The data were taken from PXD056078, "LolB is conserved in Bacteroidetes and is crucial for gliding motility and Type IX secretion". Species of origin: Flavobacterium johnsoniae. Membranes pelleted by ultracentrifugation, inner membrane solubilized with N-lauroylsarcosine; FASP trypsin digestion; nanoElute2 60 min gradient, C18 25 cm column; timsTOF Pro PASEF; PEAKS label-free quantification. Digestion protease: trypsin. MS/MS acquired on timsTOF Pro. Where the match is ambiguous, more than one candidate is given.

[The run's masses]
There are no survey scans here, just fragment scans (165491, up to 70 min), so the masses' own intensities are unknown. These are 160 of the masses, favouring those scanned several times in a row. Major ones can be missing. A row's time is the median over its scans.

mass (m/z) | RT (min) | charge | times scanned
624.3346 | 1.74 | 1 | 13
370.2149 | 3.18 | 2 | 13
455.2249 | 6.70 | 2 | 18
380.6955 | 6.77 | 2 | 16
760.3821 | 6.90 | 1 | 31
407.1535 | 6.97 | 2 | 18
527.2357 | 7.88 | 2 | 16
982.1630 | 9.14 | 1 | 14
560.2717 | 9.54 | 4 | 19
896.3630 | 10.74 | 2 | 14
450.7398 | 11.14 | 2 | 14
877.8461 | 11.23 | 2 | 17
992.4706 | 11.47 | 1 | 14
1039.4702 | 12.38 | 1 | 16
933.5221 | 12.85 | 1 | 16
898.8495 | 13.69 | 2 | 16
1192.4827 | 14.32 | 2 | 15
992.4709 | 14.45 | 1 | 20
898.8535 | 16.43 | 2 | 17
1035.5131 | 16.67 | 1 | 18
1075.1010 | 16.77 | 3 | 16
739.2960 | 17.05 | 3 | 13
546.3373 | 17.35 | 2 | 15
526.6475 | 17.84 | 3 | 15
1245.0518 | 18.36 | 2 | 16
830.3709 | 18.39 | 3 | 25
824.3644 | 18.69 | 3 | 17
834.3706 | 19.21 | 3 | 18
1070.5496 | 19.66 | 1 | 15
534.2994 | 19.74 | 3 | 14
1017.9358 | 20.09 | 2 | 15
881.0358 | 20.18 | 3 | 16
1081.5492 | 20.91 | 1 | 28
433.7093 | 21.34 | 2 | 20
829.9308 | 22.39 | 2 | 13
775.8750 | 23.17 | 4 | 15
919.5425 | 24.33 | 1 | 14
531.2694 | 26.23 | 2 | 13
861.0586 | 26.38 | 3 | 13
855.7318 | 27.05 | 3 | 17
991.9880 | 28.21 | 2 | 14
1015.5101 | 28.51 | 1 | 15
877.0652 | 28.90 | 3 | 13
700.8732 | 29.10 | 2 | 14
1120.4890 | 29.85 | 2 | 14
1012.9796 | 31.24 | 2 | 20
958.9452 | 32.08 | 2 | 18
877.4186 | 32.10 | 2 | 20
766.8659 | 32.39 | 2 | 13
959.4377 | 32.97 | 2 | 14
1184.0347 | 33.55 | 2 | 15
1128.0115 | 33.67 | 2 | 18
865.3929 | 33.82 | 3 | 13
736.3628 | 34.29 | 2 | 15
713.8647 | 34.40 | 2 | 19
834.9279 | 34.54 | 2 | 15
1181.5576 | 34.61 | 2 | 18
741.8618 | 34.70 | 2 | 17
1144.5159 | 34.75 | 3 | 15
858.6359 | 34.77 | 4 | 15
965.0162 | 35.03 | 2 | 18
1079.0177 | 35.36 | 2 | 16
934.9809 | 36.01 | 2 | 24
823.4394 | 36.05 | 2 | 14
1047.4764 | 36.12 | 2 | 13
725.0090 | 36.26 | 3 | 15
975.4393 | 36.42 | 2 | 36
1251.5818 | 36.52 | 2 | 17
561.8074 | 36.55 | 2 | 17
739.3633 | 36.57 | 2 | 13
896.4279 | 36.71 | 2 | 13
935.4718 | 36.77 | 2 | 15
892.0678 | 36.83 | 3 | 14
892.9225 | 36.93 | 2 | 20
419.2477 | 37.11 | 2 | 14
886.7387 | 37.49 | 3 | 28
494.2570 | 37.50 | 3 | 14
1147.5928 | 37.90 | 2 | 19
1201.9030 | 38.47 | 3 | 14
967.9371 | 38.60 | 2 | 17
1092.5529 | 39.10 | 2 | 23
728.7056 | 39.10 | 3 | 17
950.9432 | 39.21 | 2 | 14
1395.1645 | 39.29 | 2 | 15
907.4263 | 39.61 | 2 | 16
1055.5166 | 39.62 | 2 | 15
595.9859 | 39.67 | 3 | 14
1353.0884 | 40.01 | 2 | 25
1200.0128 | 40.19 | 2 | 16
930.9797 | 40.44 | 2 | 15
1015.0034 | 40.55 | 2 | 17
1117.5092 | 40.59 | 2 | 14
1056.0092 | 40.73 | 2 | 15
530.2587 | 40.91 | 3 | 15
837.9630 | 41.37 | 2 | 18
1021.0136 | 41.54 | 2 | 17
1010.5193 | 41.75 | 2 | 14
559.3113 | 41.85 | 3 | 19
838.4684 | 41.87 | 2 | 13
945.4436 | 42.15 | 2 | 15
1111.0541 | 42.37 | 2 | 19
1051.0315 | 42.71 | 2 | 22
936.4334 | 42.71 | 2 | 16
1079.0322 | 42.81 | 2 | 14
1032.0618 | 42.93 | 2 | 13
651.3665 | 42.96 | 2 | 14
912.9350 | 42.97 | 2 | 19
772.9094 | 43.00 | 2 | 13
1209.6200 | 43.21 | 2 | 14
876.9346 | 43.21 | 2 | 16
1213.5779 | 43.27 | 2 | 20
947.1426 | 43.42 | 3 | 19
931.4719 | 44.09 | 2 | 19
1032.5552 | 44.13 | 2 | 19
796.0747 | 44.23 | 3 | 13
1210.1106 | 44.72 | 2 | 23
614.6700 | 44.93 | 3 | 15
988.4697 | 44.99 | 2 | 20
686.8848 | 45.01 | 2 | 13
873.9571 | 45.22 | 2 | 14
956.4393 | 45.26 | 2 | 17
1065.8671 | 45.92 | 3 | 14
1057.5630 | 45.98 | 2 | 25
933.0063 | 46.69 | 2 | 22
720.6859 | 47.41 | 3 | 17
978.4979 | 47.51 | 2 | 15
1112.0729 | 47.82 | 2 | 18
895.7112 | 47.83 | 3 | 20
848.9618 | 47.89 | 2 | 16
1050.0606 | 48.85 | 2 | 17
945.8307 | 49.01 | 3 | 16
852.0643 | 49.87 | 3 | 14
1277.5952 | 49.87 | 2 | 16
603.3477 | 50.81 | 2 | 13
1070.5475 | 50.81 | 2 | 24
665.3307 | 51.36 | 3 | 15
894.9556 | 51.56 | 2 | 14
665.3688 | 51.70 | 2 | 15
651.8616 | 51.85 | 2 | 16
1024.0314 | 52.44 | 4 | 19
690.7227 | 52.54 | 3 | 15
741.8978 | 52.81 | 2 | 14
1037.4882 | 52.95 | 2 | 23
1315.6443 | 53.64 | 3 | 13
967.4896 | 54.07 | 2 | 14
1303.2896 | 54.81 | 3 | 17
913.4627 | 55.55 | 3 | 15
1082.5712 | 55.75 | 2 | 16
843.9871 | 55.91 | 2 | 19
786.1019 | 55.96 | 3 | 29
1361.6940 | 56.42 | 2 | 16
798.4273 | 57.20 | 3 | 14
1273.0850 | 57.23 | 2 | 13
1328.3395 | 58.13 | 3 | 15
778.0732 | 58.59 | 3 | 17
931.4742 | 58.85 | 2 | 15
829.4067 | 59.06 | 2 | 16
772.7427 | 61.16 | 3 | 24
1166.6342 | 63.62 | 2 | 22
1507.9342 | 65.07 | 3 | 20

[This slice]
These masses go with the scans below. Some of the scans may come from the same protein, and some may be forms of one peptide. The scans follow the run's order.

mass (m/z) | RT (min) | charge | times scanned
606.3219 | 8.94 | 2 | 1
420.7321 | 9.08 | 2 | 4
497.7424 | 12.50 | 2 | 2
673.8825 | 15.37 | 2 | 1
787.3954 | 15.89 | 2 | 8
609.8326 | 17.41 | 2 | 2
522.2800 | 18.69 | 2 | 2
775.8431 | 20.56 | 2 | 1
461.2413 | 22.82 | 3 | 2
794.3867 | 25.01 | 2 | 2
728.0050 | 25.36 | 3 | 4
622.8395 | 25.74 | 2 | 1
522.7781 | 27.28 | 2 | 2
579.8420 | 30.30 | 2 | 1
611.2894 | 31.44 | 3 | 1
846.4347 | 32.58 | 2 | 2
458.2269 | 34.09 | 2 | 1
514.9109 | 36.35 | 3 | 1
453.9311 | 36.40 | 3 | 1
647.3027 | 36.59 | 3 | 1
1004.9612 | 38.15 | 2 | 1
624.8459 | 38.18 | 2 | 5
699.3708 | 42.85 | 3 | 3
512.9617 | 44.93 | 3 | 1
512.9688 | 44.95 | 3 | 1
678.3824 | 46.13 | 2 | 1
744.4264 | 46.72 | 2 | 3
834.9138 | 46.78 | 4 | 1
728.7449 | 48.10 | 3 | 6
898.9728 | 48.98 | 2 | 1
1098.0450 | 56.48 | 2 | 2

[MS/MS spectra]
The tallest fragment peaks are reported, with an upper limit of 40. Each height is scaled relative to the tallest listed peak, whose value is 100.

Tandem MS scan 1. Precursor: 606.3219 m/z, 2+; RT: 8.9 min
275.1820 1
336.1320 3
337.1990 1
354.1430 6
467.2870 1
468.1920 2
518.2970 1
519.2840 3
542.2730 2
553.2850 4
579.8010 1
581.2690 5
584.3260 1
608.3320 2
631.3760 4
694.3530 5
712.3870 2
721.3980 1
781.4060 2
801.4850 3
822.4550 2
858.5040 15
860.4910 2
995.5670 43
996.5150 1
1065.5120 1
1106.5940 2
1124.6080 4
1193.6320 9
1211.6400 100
Peak identities:
* 518.2970 = y5
* 631.3760 = y6
* 801.4850 = y8
* 858.5040 = y9
* 995.5670 = y10
* 1124.6080 = y11
* 354.1430 = b3
* 468.1920 = b5
* 581.2690 = b6
* 694.3530 = b7
* 822.4550 = b8
* 1106.5940 = y11-H2O
* 336.1320 = b3-H2O
* 1211.6400 = precursor
Likeliest peptide: SEHGGIIKDGAK 99%

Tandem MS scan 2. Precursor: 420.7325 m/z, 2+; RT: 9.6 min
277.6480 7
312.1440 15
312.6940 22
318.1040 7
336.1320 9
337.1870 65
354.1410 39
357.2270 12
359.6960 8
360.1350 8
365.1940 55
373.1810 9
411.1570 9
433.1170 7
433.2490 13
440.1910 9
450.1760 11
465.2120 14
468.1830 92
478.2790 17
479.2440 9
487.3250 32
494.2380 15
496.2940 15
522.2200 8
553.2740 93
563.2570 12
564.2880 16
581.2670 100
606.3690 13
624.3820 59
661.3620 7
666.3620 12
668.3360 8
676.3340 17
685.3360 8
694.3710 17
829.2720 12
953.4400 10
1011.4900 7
Compared with scan 1, this peptide measures about 371.18 Da lighter. Shared peaks include that scan's b3, b5 and b6. Moved by the same mass: that scan's y9 to 487.3250 (y5 here), y10 to 624.3820 (y6 here).
Peak identities:
* 487.3250 = y5
* 624.3820 = y6
* 312.6940 = y6²⁺
* 354.1410 = b3
* 411.1570 = b4
* 468.1830 = b5
* 581.2670 = b6
* 336.1320 = b3-H2O
* 450.1760 = b5-H2O
* 563.2570 = b6-H2O
* 676.3340 = b7-H2O
* 440.1910 = a5
* 553.2740 = a6
* 365.1940 = int. HGGI
Likeliest peptide: SEHGGIIK 99%

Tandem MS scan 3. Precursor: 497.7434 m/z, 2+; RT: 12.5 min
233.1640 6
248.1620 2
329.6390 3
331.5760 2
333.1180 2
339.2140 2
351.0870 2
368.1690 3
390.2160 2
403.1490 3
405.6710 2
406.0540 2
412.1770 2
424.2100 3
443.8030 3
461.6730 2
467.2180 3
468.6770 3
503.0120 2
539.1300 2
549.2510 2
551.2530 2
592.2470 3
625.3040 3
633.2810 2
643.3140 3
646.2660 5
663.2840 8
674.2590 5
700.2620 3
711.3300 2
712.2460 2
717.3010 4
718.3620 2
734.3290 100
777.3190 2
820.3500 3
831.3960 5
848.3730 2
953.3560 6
Peak identities:
* 549.2510 = y4
* 663.2840 = y5
* 734.3290 = y6
* 424.2100 = y7²⁺
* 848.3730 = b7
* 646.2660 = y5-NH3
* 717.3010 = y6-NH3
* 233.1640 = a2
Likeliest peptide: FIANC[Carbamidomethyl]NQK 99%

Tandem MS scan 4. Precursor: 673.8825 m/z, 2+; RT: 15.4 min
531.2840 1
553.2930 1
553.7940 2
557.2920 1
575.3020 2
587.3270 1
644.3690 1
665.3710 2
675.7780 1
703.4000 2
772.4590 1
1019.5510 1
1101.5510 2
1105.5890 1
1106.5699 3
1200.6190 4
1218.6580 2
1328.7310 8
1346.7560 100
Peak identities:
* 575.3020 = y5
* 703.4000 = y6
* 1105.5890 = y10
* 553.2930 = y10²⁺
* 1218.6580 = y11
* 531.2840 = b5
* 644.3690 = b6
* 772.4590 = b7
* 557.2920 = y5-H2O
* 665.3710 = precursor-NH3²⁺
* 1346.7560 = precursor
* 553.7940 = y10²⁺ 13C
Likeliest peptide: KLSSDLKAEEVK 90%

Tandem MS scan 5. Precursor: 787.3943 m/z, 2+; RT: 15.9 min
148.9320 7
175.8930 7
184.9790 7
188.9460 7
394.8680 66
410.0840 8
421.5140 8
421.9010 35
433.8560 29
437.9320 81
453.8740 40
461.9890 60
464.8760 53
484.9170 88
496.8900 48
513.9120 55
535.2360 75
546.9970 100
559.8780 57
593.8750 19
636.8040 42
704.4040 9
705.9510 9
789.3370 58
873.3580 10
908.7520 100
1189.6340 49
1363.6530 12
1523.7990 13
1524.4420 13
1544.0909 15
Peak identities: nothing assigned
Likeliest peptide: no peptide assigned

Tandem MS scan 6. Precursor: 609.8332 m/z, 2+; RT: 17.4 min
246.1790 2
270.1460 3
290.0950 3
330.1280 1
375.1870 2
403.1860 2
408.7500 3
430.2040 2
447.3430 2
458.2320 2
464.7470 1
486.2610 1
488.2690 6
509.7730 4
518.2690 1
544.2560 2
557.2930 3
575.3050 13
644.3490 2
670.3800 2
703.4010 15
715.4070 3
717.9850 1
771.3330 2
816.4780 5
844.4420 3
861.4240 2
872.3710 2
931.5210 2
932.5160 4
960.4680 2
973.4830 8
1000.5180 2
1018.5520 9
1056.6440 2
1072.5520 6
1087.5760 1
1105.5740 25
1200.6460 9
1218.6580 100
Relative to scan 4, the neutral mass is about 128.10 Da lighter. Shared peaks include scan 4's y5, y6 and y10. Shifted by that mass: scan 4's b5 to 403.1860 (b4 here), b7 to 644.3490 (b6 here).
Peak identities:
* 246.1790 = y2
* 575.3050 = y5
* 703.4010 = y6
* 816.4780 = y7
* 408.7500 = y7²⁺
* 931.5210 = y8
* 1018.5520 = y9
* 509.7730 = y9²⁺
* 1105.5740 = y10
* 403.1860 = b4
* 644.3490 = b6
* 715.4070 = b7
* 844.4420 = b8
* 973.4830 = b9
* 1072.5520 = b10
* 486.2610 = y4-H2O
* 557.2930 = y5-H2O
* 1000.5180 = y9-H2O
* 1087.5760 = y10-H2O
* 270.1460 = b3-H2O
* 375.1870 = a4
* 1218.6580 = precursor
* 330.1280 = int. AEE
Likeliest peptide: LSSDLKAEEVK 99%

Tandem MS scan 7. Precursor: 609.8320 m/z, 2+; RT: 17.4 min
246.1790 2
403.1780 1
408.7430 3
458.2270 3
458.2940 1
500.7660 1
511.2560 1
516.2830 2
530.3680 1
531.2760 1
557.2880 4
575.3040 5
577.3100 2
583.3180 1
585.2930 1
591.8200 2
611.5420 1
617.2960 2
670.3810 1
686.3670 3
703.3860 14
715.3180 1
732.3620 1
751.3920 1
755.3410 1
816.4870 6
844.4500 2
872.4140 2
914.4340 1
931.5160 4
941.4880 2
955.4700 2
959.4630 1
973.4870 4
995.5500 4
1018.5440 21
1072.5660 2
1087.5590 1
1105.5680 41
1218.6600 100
The same precursor as scan 6 and at about the same time. The peaks in common include scan 6's y2, y5, y6, y7, y7²⁺, y8, y9 and y10.
Peak identities:
* 246.1790 = y2
* 575.3040 = y5
* 703.3860 = y6
* 816.4870 = y7
* 408.7430 = y7²⁺
* 931.5160 = y8
* 1018.5440 = y9
* 1105.5680 = y10
* 403.1780 = b4
* 844.4500 = b8
* 973.4870 = b9
* 1072.5660 = b10
* 557.2880 = y5-H2O
* 686.3670 = y6-NH3
* 500.7660 = y9-H2O²⁺
* 1087.5590 = y10-H2O
* 955.4700 = b9-H2O
* 1218.6600 = precursor
* 458.2270 = int. KAEE
Likeliest peptide: LSSDLKAEEVK 99%

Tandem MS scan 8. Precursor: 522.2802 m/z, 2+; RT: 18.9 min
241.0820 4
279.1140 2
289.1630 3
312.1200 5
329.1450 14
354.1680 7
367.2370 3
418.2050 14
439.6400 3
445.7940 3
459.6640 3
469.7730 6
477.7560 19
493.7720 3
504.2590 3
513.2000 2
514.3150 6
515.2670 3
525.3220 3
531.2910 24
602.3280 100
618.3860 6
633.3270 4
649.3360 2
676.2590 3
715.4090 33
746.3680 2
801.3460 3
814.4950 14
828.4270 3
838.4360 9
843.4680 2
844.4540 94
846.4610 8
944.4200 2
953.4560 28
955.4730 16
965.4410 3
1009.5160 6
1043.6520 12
Peak identities:
* 289.1630 = y2
* 418.2050 = y3
* 531.2910 = y4
* 602.3280 = y5
* 715.4090 = y6
* 844.4540 = y7
* 329.1450 = b3
* 477.7560 = y8-H2O²⁺
* 312.1200 = b3-NH3
Likeliest peptide: AQEIAIENR 99%

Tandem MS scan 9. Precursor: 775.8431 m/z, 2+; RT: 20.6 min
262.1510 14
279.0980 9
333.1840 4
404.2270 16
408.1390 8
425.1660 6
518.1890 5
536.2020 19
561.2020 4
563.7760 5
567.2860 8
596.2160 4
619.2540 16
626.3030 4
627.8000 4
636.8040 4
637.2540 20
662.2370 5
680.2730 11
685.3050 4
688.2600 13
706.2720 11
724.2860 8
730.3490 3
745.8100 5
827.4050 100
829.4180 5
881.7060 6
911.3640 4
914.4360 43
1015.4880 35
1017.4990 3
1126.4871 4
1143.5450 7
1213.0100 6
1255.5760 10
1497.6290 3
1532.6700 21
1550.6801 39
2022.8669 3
Peak identities:
* 262.1510 = y2
* 333.1840 = y3
* 404.2270 = y4
* 567.2860 = y5
* 730.3490 = y6
* 827.4050 = y7
* 914.4360 = y8
* 1015.4880 = y9
* 1143.5450 = y10
* 636.8040 = y11²⁺
* 279.0980 = b2
* 408.1390 = b3
* 536.2020 = b4
* 637.2540 = b5
* 724.2860 = b6
* 1255.5760 = y11-NH3
* 627.8000 = y11-H2O²⁺
* 685.3050 = y12-H2O²⁺
* 518.1890 = b4-H2O
* 706.2720 = b6-H2O
* 1550.6801 = precursor
Likeliest peptide: YDEQTSPYYAASR 99%

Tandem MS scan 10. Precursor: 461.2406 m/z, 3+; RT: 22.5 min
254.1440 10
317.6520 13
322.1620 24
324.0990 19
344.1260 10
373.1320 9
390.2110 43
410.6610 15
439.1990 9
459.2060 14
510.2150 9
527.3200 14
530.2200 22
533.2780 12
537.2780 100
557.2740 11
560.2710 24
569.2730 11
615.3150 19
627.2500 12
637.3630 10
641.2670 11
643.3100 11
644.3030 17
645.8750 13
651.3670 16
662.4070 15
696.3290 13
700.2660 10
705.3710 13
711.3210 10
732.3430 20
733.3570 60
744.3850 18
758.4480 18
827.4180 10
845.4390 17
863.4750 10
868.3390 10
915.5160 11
Peak identities:
* 390.2110 = y4
* 537.2780 = y5
* 560.2710 = b6
* 732.3430 = b8
* 845.4390 = b9
* 643.3100 = b7-H2O
* 322.1620 = b7-H2O²⁺
* 827.4180 = b9-H2O
Likeliest peptide: TGDKGTTALFGGTR 90%

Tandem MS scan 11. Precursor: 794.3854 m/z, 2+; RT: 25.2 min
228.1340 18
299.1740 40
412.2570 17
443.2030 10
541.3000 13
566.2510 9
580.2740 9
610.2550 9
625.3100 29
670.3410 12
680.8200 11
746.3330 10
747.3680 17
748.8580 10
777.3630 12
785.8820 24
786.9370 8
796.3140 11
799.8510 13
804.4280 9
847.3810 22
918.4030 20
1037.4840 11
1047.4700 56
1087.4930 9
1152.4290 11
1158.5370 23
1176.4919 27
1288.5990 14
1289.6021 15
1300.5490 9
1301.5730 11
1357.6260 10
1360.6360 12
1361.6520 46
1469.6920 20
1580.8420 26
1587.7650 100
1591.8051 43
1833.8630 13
Peak identities: nothing assigned
Likeliest peptide: no reliable match
Some peaks fit a peptide that may have been co-isolated: VQALEEANNDLENK [z=2] - b2 228.1340, b3 299.1740, b4 412.2570, b5 541.3000, b6 670.3410, y11 1288.5990

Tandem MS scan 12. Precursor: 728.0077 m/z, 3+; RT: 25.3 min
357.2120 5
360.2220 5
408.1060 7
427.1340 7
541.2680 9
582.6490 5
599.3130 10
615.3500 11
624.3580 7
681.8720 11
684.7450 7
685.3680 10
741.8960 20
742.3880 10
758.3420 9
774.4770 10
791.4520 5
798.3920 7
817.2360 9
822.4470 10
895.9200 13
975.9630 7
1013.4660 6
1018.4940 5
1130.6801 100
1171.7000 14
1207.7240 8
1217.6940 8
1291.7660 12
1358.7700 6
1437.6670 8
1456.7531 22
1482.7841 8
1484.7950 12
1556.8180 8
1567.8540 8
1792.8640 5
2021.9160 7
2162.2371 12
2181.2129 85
Peak identities: nothing assigned
Likeliest peptide: no confident match

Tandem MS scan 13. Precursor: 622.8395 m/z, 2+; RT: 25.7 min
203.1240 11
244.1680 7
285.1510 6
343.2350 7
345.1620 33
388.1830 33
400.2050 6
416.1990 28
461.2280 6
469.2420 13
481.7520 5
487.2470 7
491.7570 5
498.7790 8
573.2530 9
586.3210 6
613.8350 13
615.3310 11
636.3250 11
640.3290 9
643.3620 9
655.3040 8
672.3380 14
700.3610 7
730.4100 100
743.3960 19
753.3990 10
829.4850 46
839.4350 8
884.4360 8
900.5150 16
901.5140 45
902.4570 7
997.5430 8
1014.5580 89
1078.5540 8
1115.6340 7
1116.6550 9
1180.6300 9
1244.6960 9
Peak identities:
* 244.1680 = y2
* 343.2350 = y3
* 730.4100 = y7
* 829.4850 = y8
* 900.5150 = y9
* 1014.5580 = y10
* 345.1620 = b3
* 416.1990 = b4
* 902.4570 = b9
* 997.5430 = y10-NH3
* 498.7790 = y10-H2O²⁺
* 884.4360 = b9-H2O
* 203.1240 = a2
* 613.8350 = precursor-H2O²⁺
* 388.1830 = int. VSNS
Likeliest peptide: MVNAVSNSVVPK 99%

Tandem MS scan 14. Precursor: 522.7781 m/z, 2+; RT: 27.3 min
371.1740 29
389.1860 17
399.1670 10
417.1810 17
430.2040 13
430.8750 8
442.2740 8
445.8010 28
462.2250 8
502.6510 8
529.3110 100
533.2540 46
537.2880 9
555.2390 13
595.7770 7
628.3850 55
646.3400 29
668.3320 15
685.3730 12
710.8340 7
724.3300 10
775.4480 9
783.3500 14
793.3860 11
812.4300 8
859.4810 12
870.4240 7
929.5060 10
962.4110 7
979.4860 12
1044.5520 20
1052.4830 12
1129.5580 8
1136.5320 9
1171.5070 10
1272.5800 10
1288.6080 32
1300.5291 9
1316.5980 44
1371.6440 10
Peak identities:
* 442.2740 = y4
* 529.3110 = y5
* 628.3850 = y6
* 775.4480 = y7
* 417.1810 = b4
* 870.4240 = b9
* 399.1670 = b4-H2O
* 389.1860 = a4
* 1044.5520 = precursor
Likeliest peptide: EGT[Dehydrated]FVSVPAR 55%; E[Dehydrated]GTFVSVPAR 35%

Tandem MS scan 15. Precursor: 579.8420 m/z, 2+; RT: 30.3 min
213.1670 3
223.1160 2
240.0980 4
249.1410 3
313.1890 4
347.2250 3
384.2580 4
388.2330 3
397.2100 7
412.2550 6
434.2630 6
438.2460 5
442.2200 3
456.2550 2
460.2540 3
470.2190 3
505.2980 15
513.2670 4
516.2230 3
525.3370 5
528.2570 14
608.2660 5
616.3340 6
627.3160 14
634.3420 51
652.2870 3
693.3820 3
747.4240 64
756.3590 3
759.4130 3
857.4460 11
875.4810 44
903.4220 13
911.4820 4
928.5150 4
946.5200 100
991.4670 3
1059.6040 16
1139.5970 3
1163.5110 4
Peak identities:
* 347.2250 = y3
* 434.2630 = y4
* 505.2980 = y5
* 634.3420 = y6
* 747.4240 = y7
* 875.4810 = y8
* 438.2460 = y8²⁺
* 946.5200 = y9
* 1059.6040 = y10
* 412.2550 = b4
* 525.3370 = b5
* 616.3340 = y6-H2O
* 928.5150 = y9-H2O
* 384.2580 = a4
* 313.1890 = int. LAQ
Likeliest peptide: VLAQIEASSLK 99%
Another precursor seems to contribute: EQFEVMSYK [z=2] - y3 397.2100, y5 627.3160, y6 756.3590, y7 903.4220

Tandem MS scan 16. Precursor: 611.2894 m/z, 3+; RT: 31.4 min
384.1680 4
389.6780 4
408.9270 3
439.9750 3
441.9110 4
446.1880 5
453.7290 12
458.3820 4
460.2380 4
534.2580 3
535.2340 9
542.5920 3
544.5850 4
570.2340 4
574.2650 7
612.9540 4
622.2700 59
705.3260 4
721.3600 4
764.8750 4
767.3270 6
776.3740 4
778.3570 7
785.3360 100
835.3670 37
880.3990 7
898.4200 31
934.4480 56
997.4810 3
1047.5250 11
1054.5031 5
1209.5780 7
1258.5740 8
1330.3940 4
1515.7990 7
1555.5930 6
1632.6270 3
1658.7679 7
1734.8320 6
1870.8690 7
Peak identities:
* 535.2340 = y5
* 622.2700 = y6
* 785.3360 = y7
* 898.4200 = y8
* 997.4810 = y9
* 1054.5031 = y10
* 1258.5740 = y12
* 574.2650 = b5
* 778.3570 = b7
* 389.6780 = b7²⁺
* 835.3670 = b8
* 934.4480 = b9
* 1047.5250 = b10
* 767.3270 = y7-H2O
* 384.1680 = y7-H2O²⁺
* 880.3990 = y8-H2O
Likeliest peptide: KGEMQFGGVIYSDSADK 90%

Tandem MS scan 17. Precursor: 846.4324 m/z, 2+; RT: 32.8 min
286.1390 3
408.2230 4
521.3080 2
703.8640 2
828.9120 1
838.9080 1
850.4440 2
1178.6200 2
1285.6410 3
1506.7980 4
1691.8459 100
Peak identities:
* 408.2230 = y3
* 521.3080 = y4
* 850.4440 = y7
* 1178.6200 = y10
* 703.8640 = y12²⁺
* 286.1390 = b3
* 1691.8459 = precursor
Likeliest peptide: GEVIDEAKEAELFNK 90%

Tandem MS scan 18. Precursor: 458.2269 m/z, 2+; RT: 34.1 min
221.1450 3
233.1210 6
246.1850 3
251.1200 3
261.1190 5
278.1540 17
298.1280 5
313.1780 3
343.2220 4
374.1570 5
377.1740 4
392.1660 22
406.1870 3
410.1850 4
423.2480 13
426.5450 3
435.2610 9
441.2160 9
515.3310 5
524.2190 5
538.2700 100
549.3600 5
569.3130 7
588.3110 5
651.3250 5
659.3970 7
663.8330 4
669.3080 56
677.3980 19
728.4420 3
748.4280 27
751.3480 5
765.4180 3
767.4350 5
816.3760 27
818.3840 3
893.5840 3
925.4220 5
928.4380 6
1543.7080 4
Peak identities:
* 278.1540 = y2
* 441.2160 = y3
* 538.2700 = y4
* 669.3080 = y5
* 816.3760 = y6
* 392.1660 = int. MPY
Likeliest peptide: VFMPYMK 99%

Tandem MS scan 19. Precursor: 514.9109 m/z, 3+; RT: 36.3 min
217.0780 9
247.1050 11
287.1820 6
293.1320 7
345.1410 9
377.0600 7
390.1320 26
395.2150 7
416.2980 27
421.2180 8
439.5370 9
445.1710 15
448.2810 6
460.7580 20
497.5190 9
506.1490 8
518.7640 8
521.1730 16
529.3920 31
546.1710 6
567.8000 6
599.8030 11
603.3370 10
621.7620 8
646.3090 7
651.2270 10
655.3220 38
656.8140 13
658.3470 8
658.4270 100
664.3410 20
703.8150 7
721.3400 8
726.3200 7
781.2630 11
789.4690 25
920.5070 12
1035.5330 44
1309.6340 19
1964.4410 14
Peak identities:
* 416.2980 = y3
* 658.4270 = y5
* 789.4690 = y6
* 920.5070 = y7
* 460.7580 = y7²⁺
* 1035.5330 = y8
* 599.8030 = y9²⁺
* 721.3400 = y11²⁺
* 345.1410 = b3
* 1309.6340 = y10-NH3
* 655.3220 = y10-NH3²⁺
Likeliest peptide: TDQYDMMEIIKR 99%

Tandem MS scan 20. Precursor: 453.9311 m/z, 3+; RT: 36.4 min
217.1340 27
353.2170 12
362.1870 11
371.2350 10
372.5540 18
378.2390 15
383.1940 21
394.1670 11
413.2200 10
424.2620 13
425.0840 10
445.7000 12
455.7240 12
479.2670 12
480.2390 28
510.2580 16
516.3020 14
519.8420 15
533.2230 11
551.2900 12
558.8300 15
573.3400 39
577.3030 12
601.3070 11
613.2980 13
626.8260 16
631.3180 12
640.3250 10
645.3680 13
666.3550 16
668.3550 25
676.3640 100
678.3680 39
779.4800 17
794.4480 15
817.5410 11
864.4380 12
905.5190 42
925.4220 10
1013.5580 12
Peak identities:
* 480.2390 = y4
* 676.3640 = y6
* 905.5190 = y8
* 372.5540 = y10³⁺
* 217.1340 = a2
* 383.1940 = int. PVGE
Likeliest peptide: MIPIKTPVGEFK 90%

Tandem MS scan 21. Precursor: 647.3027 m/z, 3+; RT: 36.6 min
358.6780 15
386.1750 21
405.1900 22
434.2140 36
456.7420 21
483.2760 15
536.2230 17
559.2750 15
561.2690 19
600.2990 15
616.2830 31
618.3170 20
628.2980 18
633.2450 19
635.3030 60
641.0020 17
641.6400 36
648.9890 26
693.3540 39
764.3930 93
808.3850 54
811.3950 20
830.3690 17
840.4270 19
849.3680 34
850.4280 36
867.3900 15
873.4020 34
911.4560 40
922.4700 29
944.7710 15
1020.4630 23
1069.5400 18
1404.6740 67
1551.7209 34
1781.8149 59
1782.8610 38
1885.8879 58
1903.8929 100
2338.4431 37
Peak identities:
* 764.3930 = y6
* 911.4560 = y7
* 1404.6740 = y11
* 1551.7209 = y12
* 1781.8149 = y14
* 628.2980 = y15³⁺
* 536.2230 = b5
* 600.2990 = y5-NH3
* 633.2450 = b6-H2O
* 849.3680 = b8-NH3
* 641.6400 = precursor-NH3³⁺
Likeliest peptide: GTTEFDKSYFFNVQEK 90%

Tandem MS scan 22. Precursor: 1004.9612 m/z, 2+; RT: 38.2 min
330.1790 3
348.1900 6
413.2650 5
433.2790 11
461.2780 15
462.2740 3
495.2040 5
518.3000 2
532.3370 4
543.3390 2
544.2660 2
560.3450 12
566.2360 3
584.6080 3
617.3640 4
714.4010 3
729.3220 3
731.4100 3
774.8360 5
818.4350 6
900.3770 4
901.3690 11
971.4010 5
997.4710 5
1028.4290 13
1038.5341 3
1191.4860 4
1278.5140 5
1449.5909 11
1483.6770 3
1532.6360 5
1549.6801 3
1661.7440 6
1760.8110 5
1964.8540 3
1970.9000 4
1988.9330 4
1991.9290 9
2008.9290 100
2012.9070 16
Peak identities:
* 495.2040 = y4
* 566.2360 = y5
* 900.3770 = y8
* 971.4010 = y9
* 1028.4290 = y10
* 1191.4860 = y11
* 1278.5140 = y12
* 1449.5909 = y14
* 774.8360 = y15²⁺
* 1661.7440 = y16
* 1760.8110 = y17
* 348.1900 = b3
* 461.2780 = b4
* 560.3450 = b5
* 617.3640 = b6
* 731.4100 = b7
* 818.4350 = b8
* 1038.5341 = b10
* 330.1790 = b3-H2O
* 433.2790 = a4
* 2008.9290 = precursor
Likeliest peptide: FTVIVGNSYGAGNYAMC[Carbamidomethyl]GK 99%

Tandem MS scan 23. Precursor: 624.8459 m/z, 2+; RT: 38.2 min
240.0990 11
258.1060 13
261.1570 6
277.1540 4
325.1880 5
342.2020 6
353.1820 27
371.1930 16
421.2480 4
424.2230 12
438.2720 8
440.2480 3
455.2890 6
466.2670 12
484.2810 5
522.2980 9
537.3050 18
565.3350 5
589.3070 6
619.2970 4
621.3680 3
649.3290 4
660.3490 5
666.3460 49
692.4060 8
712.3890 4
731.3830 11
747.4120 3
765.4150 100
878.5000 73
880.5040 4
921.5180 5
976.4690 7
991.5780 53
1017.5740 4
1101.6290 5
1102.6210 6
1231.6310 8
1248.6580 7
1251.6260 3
Peak identities:
* 261.1570 = y2
* 424.2230 = y3
* 537.3050 = y4
* 666.3460 = y5
* 765.4150 = y6
* 878.5000 = y7
* 991.5780 = y8
* 258.1060 = b2
* 371.1930 = b3
* 484.2810 = b4
* 712.3890 = b6
* 747.4120 = y6-H2O
* 1101.6290 = y9-H2O
* 1102.6210 = y9-NH3
* 240.0990 = b2-H2O
* 353.1820 = b3-H2O
* 466.2670 = b4-H2O
* 565.3350 = b5-H2O
* 277.1540 = int. LY
* 342.2020 = int. IVE
* 455.2890 = int. LIVE
Likeliest peptide: EQLIVELYNK 99%

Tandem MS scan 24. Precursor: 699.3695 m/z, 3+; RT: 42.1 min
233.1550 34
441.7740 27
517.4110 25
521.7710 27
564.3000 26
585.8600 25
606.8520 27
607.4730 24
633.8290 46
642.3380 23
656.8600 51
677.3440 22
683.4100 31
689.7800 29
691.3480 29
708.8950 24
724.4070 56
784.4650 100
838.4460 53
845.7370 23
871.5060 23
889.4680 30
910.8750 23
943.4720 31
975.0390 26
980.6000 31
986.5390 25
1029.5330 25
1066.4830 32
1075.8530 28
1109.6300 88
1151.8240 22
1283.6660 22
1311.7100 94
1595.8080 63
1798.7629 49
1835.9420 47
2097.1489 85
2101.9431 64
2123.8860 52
Peak identities:
* 1029.5330 = y9
* 975.0390 = y17²⁺
* 1283.6660 = b11
* 642.3380 = b11²⁺
* 1835.9420 = b16
* 633.8290 = b11-NH3²⁺
Likeliest peptide: FLILSHNEISEIPNDINK 60%

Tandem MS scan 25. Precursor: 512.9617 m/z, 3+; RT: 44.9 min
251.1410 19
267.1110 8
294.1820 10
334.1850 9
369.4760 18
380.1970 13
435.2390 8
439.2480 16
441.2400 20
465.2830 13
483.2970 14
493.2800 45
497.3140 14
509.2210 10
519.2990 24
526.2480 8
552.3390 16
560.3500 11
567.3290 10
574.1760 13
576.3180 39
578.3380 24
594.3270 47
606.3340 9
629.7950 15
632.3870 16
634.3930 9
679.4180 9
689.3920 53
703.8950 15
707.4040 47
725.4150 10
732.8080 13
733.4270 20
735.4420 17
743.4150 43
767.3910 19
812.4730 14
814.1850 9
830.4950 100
Peak identities:
* 519.2990 = y5
* 632.3870 = y6
* 733.4270 = y7
* 830.4950 = y8
* 380.1970 = b3
* 493.2800 = b4
* 594.3270 = b5
* 707.4040 = b6
* 812.4730 = y8-H2O
* 703.8950 = y13-NH3²⁺
* 576.3180 = b5-H2O
* 689.3920 = b6-H2O
* 465.2830 = a4
* 679.4180 = a6
* 267.1110 = int. HE
Likeliest peptide: LHEITIPTLMIGAK 99%

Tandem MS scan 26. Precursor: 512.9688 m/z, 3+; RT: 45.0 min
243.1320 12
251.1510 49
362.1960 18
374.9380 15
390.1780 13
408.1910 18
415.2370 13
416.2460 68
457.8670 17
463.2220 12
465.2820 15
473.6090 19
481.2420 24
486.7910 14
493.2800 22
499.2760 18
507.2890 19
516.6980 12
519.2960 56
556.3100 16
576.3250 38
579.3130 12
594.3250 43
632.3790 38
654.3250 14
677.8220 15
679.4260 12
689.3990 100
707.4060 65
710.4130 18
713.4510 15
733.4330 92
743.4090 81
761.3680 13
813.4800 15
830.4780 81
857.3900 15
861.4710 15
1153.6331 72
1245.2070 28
The same precursor as scan 25 and at about the same time. Recurring here: that scan's b4, b5, b6, y5, y6, y7 and y8.
Peak identities:
* 519.2960 = y5
* 632.3790 = y6
* 733.4330 = y7
* 830.4780 = y8
* 251.1510 = b2
* 493.2800 = b4
* 594.3250 = b5
* 707.4060 = b6
* 576.3250 = b5-H2O
* 689.3990 = b6-H2O
* 465.2820 = a4
* 507.2890 = precursor-NH3³⁺
* 243.1320 = int. EI
* 415.2370 = int. LMIG
* 481.2420 = int. HEIT
Likeliest peptide: LHEITIPTLMIGAK 99%

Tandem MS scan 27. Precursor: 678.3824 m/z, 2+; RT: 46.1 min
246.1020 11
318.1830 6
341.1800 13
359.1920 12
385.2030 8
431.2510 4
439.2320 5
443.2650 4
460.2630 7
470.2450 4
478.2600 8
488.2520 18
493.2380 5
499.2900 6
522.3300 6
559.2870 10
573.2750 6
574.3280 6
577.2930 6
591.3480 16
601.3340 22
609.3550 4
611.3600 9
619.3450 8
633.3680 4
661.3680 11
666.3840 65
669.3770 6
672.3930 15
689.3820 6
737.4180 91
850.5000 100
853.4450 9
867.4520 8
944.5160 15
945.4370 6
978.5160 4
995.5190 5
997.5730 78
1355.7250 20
Peak identities:
* 522.3300 = y4
* 609.3550 = y5
* 666.3840 = y6
* 737.4180 = y7
* 850.5000 = y8
* 997.5730 = y9
* 499.2900 = y9²⁺
* 359.1920 = b4
* 619.3450 = b6
* 591.3480 = y5-H2O
* 341.1800 = b4-H2O
* 488.2520 = b5-H2O
* 601.3340 = b6-H2O
* 669.3770 = precursor-H2O²⁺
Likeliest peptide: TGSIFLAGSYLVK 99%

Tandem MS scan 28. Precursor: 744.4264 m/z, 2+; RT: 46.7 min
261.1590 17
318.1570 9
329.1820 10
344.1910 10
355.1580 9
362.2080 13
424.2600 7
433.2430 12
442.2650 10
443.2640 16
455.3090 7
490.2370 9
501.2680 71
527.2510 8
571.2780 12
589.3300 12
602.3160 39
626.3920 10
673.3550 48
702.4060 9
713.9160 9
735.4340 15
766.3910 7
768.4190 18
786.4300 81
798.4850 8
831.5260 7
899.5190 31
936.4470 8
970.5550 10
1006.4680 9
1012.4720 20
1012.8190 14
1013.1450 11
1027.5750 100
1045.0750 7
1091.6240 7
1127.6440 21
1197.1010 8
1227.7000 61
Peak identities:
* 501.2680 = y4
* 602.3160 = y5
* 673.3550 = y6
* 786.4300 = y7
* 899.5190 = y8
* 970.5550 = y9
* 1027.5750 = y10
* 1227.7000 = y12
* 261.1590 = b2
* 362.2080 = b3
* 589.3300 = b6
* 702.4060 = b7
* 768.4190 = y7-H2O
* 344.1910 = b3-H2O
* 443.2640 = b4-H2O
* 735.4340 = precursor-H2O²⁺
* 329.1820 = int. TVGA
* 355.1580 = int. PQE
Likeliest peptide: LFTVGAILATPQEK 99%

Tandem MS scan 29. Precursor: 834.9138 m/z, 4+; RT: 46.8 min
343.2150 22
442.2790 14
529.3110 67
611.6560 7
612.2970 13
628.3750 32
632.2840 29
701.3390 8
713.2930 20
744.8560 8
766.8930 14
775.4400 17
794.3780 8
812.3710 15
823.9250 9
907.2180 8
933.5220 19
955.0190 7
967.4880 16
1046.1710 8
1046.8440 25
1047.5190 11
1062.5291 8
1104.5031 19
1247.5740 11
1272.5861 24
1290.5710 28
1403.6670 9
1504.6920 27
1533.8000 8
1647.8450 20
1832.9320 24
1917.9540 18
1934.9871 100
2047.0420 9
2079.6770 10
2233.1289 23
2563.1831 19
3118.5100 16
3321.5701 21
Peak identities:
* 343.2150 = y3
* 442.2790 = y4
* 529.3110 = y5
* 628.3750 = y6
* 775.4400 = y7
* 933.5220 = y9
* 766.8930 = y14²⁺
* 823.9250 = y15²⁺
* 1832.9320 = y16
* 611.6560 = y16³⁺
* 967.4880 = y17²⁺
* 2047.0420 = y18
* 2233.1289 = y19
* 1046.1710 = y27³⁺
* 1104.5031 = b10
* 1290.5710 = b11
* 1403.6670 = b12
* 1504.6920 = b13
* 3118.5100 = y27-H2O
* 794.3780 = b8-H2O
* 1272.5861 = b11-H2O
Likeliest peptide: SLSNSSHVYEWITWNNDLKEGTFVSVPAR 90%

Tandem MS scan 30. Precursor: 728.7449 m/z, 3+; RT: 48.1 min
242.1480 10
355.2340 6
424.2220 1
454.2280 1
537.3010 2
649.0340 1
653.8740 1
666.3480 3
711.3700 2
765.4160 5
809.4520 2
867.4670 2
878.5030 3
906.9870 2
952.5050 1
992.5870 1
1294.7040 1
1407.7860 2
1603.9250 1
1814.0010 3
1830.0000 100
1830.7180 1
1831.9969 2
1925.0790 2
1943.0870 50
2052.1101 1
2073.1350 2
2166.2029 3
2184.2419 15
Compared with scan 23, the neutral mass is about 935.54 Da heavier. Shared peaks include that scan's y3, y4, y5, y6 and y7.
Peak identities:
* 424.2220 = y3
* 537.3010 = y4
* 666.3480 = y5
* 765.4160 = y6
* 878.5030 = y7
* 1603.9250 = y13
* 1830.0000 = y15
* 1943.0870 = y16
* 242.1480 = b2
* 355.2340 = b3
* 653.8740 = b11²⁺
* 906.9870 = y15-NH3²⁺
* 1925.0790 = y16-H2O
* 2184.2419 = precursor
* 454.2280 = int. IPEN
* 711.3700 = int. PENIKE
Likeliest peptide: LQIPENIKEQLIVELYNK 90%

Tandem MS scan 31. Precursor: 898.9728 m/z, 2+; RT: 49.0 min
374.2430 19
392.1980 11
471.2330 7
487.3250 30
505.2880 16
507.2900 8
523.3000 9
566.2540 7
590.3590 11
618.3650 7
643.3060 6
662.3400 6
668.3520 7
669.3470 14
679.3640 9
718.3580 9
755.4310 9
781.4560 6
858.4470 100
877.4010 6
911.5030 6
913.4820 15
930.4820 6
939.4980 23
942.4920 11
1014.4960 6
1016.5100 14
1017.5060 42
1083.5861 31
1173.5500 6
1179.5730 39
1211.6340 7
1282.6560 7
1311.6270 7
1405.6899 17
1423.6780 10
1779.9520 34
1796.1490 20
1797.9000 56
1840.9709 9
Peak identities:
* 858.4470 = y9
* 1016.5100 = y11
* 1179.5730 = y12
* 374.2430 = b3
* 487.3250 = b4
* 618.3650 = b5
* 939.4980 = b8
* 1405.6899 = y14-H2O
* 911.5030 = a8
Likeliest peptide: FLLLMYGTPGTNSGAVR 90%

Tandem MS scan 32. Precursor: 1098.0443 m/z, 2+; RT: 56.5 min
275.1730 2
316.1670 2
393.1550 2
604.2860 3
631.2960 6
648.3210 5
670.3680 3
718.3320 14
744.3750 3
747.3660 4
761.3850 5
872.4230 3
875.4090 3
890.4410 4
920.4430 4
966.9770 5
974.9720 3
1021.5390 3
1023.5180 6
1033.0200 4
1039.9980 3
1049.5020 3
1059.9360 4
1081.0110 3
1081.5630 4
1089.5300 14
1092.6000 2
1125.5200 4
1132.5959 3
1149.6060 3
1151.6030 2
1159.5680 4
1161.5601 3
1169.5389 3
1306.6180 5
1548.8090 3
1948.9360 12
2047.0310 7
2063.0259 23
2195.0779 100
Peak identities:
* 604.2860 = y5
* 718.3320 = y6
* 1159.5680 = y10
* 1306.6180 = y11
* 1948.9360 = y17
* 974.9720 = y17²⁺
* 648.3210 = b6
* 1149.6060 = b10
* 2063.0259 = b18
* 1039.9980 = y18-NH3²⁺
* 631.2960 = b6-NH3
* 744.3750 = b7-NH3
* 872.4230 = b8-NH3
* 1132.5959 = b10-NH3
* 1023.5180 = b18-NH3²⁺
* 1089.5300 = precursor-NH3²⁺
* 2195.0779 = precursor
* 393.1550 = int. FMN
Likeliest peptide: VFMNGVIQFINDVNDEKVN 90%

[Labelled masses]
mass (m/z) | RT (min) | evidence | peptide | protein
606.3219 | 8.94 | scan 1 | SEHGGIIKDGAK | Acetyl-CoA carboxylase, carboxyltransferase component (A0A1M7BET7)
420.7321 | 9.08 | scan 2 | SEHGGIIK | Acetyl-CoA carboxylase, carboxyltransferase component (A0A1M7BET7)
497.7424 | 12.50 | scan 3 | FIANC[Carbamidomethyl]NQK | Acetyl-CoA carboxylase, carboxyltransferase component (A0A1M7BET7)
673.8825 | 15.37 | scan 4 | KLSSDLKAEEVK | Corrinoid adenosyltransferase (A0A1J7CW48)
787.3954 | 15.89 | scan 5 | not assigned | -
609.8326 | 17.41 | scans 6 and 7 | LSSDLKAEEVK | Corrinoid adenosyltransferase (A0A1J7CW48)
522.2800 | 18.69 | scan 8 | AQEIAIENR | Acetyl-CoA carboxylase, carboxyltransferase component (A0A1M7BET7)
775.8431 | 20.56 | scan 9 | YDEQTSPYYAASR | Acetyl-CoA carboxylase, carboxyltransferase component (A0A1M7BET7)
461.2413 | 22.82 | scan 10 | TGDKGTTALFGGTR | Corrinoid adenosyltransferase (A0A1J7CW48)
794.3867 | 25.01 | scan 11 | not assigned | -
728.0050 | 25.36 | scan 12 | not assigned | -
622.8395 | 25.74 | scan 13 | MVNAVSNSVVPK | Acetyl-CoA carboxylase, carboxyltransferase component (A0A1M7BET7)
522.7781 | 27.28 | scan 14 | EGT[Dehydrated]FVSVPAR (site uncertain) | rpsD
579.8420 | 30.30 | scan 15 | VLAQIEASSLK | Acetyl-CoA carboxylase, carboxyltransferase component (A0A1M7BET7)
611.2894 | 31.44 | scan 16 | KGEMQFGGVIYSDSADK | Acetyl-CoA carboxylase, carboxyltransferase component (A0A1M7BET7)
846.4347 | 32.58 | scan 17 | GEVIDEAKEAELFNK | Acetyl-CoA carboxylase, carboxyltransferase component (A0A1M7BET7)
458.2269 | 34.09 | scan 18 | VFMPYMK | Hypothetical lipoprotein (A5FBZ6)
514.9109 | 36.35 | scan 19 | TDQYDMMEIIKR | Acetyl-CoA carboxylase, carboxyltransferase component (A0A1M7BET7)
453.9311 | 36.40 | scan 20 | MIPIKTPVGEFK | fpaP
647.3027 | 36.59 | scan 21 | GTTEFDKSYFFNVQEK | Hypothetical lipoprotein (A5FBZ6)
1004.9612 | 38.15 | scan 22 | FTVIVGNSYGAGNYAMC[Carbamidomethyl]GK | Acetyl-CoA carboxylase, carboxyltransferase component (A0A1M7BET7)
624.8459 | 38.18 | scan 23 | EQLIVELYNK | rpsD
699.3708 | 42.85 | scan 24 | FLILSHNEISEIPNDINK (uncertain) | Leucine Rich repeat-containing protein (A0A1M5H6S5), if the peptide is right
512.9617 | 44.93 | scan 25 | LHEITIPTLMIGAK | fpaP
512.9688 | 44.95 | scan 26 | LHEITIPTLMIGAK | fpaP
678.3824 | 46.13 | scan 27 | TGSIFLAGSYLVK | Acetyl-CoA carboxylase, carboxyltransferase component (A0A1M7BET7)
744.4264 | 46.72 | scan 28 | LFTVGAILATPQEK | Corrinoid adenosyltransferase (A0A1J7CW48)
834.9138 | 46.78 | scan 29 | SLSNSSHVYEWITWNNDLKEGTFVSVPAR | rpsD
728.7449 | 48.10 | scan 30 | LQIPENIKEQLIVELYNK | rpsD
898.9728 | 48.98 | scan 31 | FLLLMYGTPGTNSGAVR | Hypothetical lipoprotein (A5FBZ6)
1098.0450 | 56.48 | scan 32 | VFMNGVIQFINDVNDEKVN | fpaP

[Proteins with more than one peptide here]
- Scans 1, 2, 3, 8, 9, 13, 15, 16, 17, 19, 22 and 27: 12 peptides of Acetyl-CoA carboxylase, carboxyltransferase component (SAMN05444388_105291, A0A1M7BET7). These scans cover residues 120-128, 200-212, 290-301, 345-361, 365-372, 391-433, 459-469, 472-486 and 491-503 of its 542 residues.
- Scans 4, 6, 7, 10 and 28: 4 peptides of Corrinoid adenosyltransferase (BKM63_01070, A0A1J7CW48). These scans cover residues 7-20, 64-77 and 173-184 of its 189 residues.
- Scans 14, 23, 29 and 30: 4 peptides of Small ribosomal subunit protein uS4 (rpsD, A5FN16). These scans cover residues 155-201 of its 201 residues.
- Scans 18, 21 and 31: 3 peptides of Hypothetical lipoprotein (Fjoh_4268, A5FBZ6). These scans cover residues 194-200, 285-300 and 317-333 of its 412 residues.
- Scans 20, 25, 26 and 32: 3 peptides of Proline iminopeptidase (fpaP, A5FIF5). These scans cover residues 1-12, 228-241 and 279-297 of its 297 residues.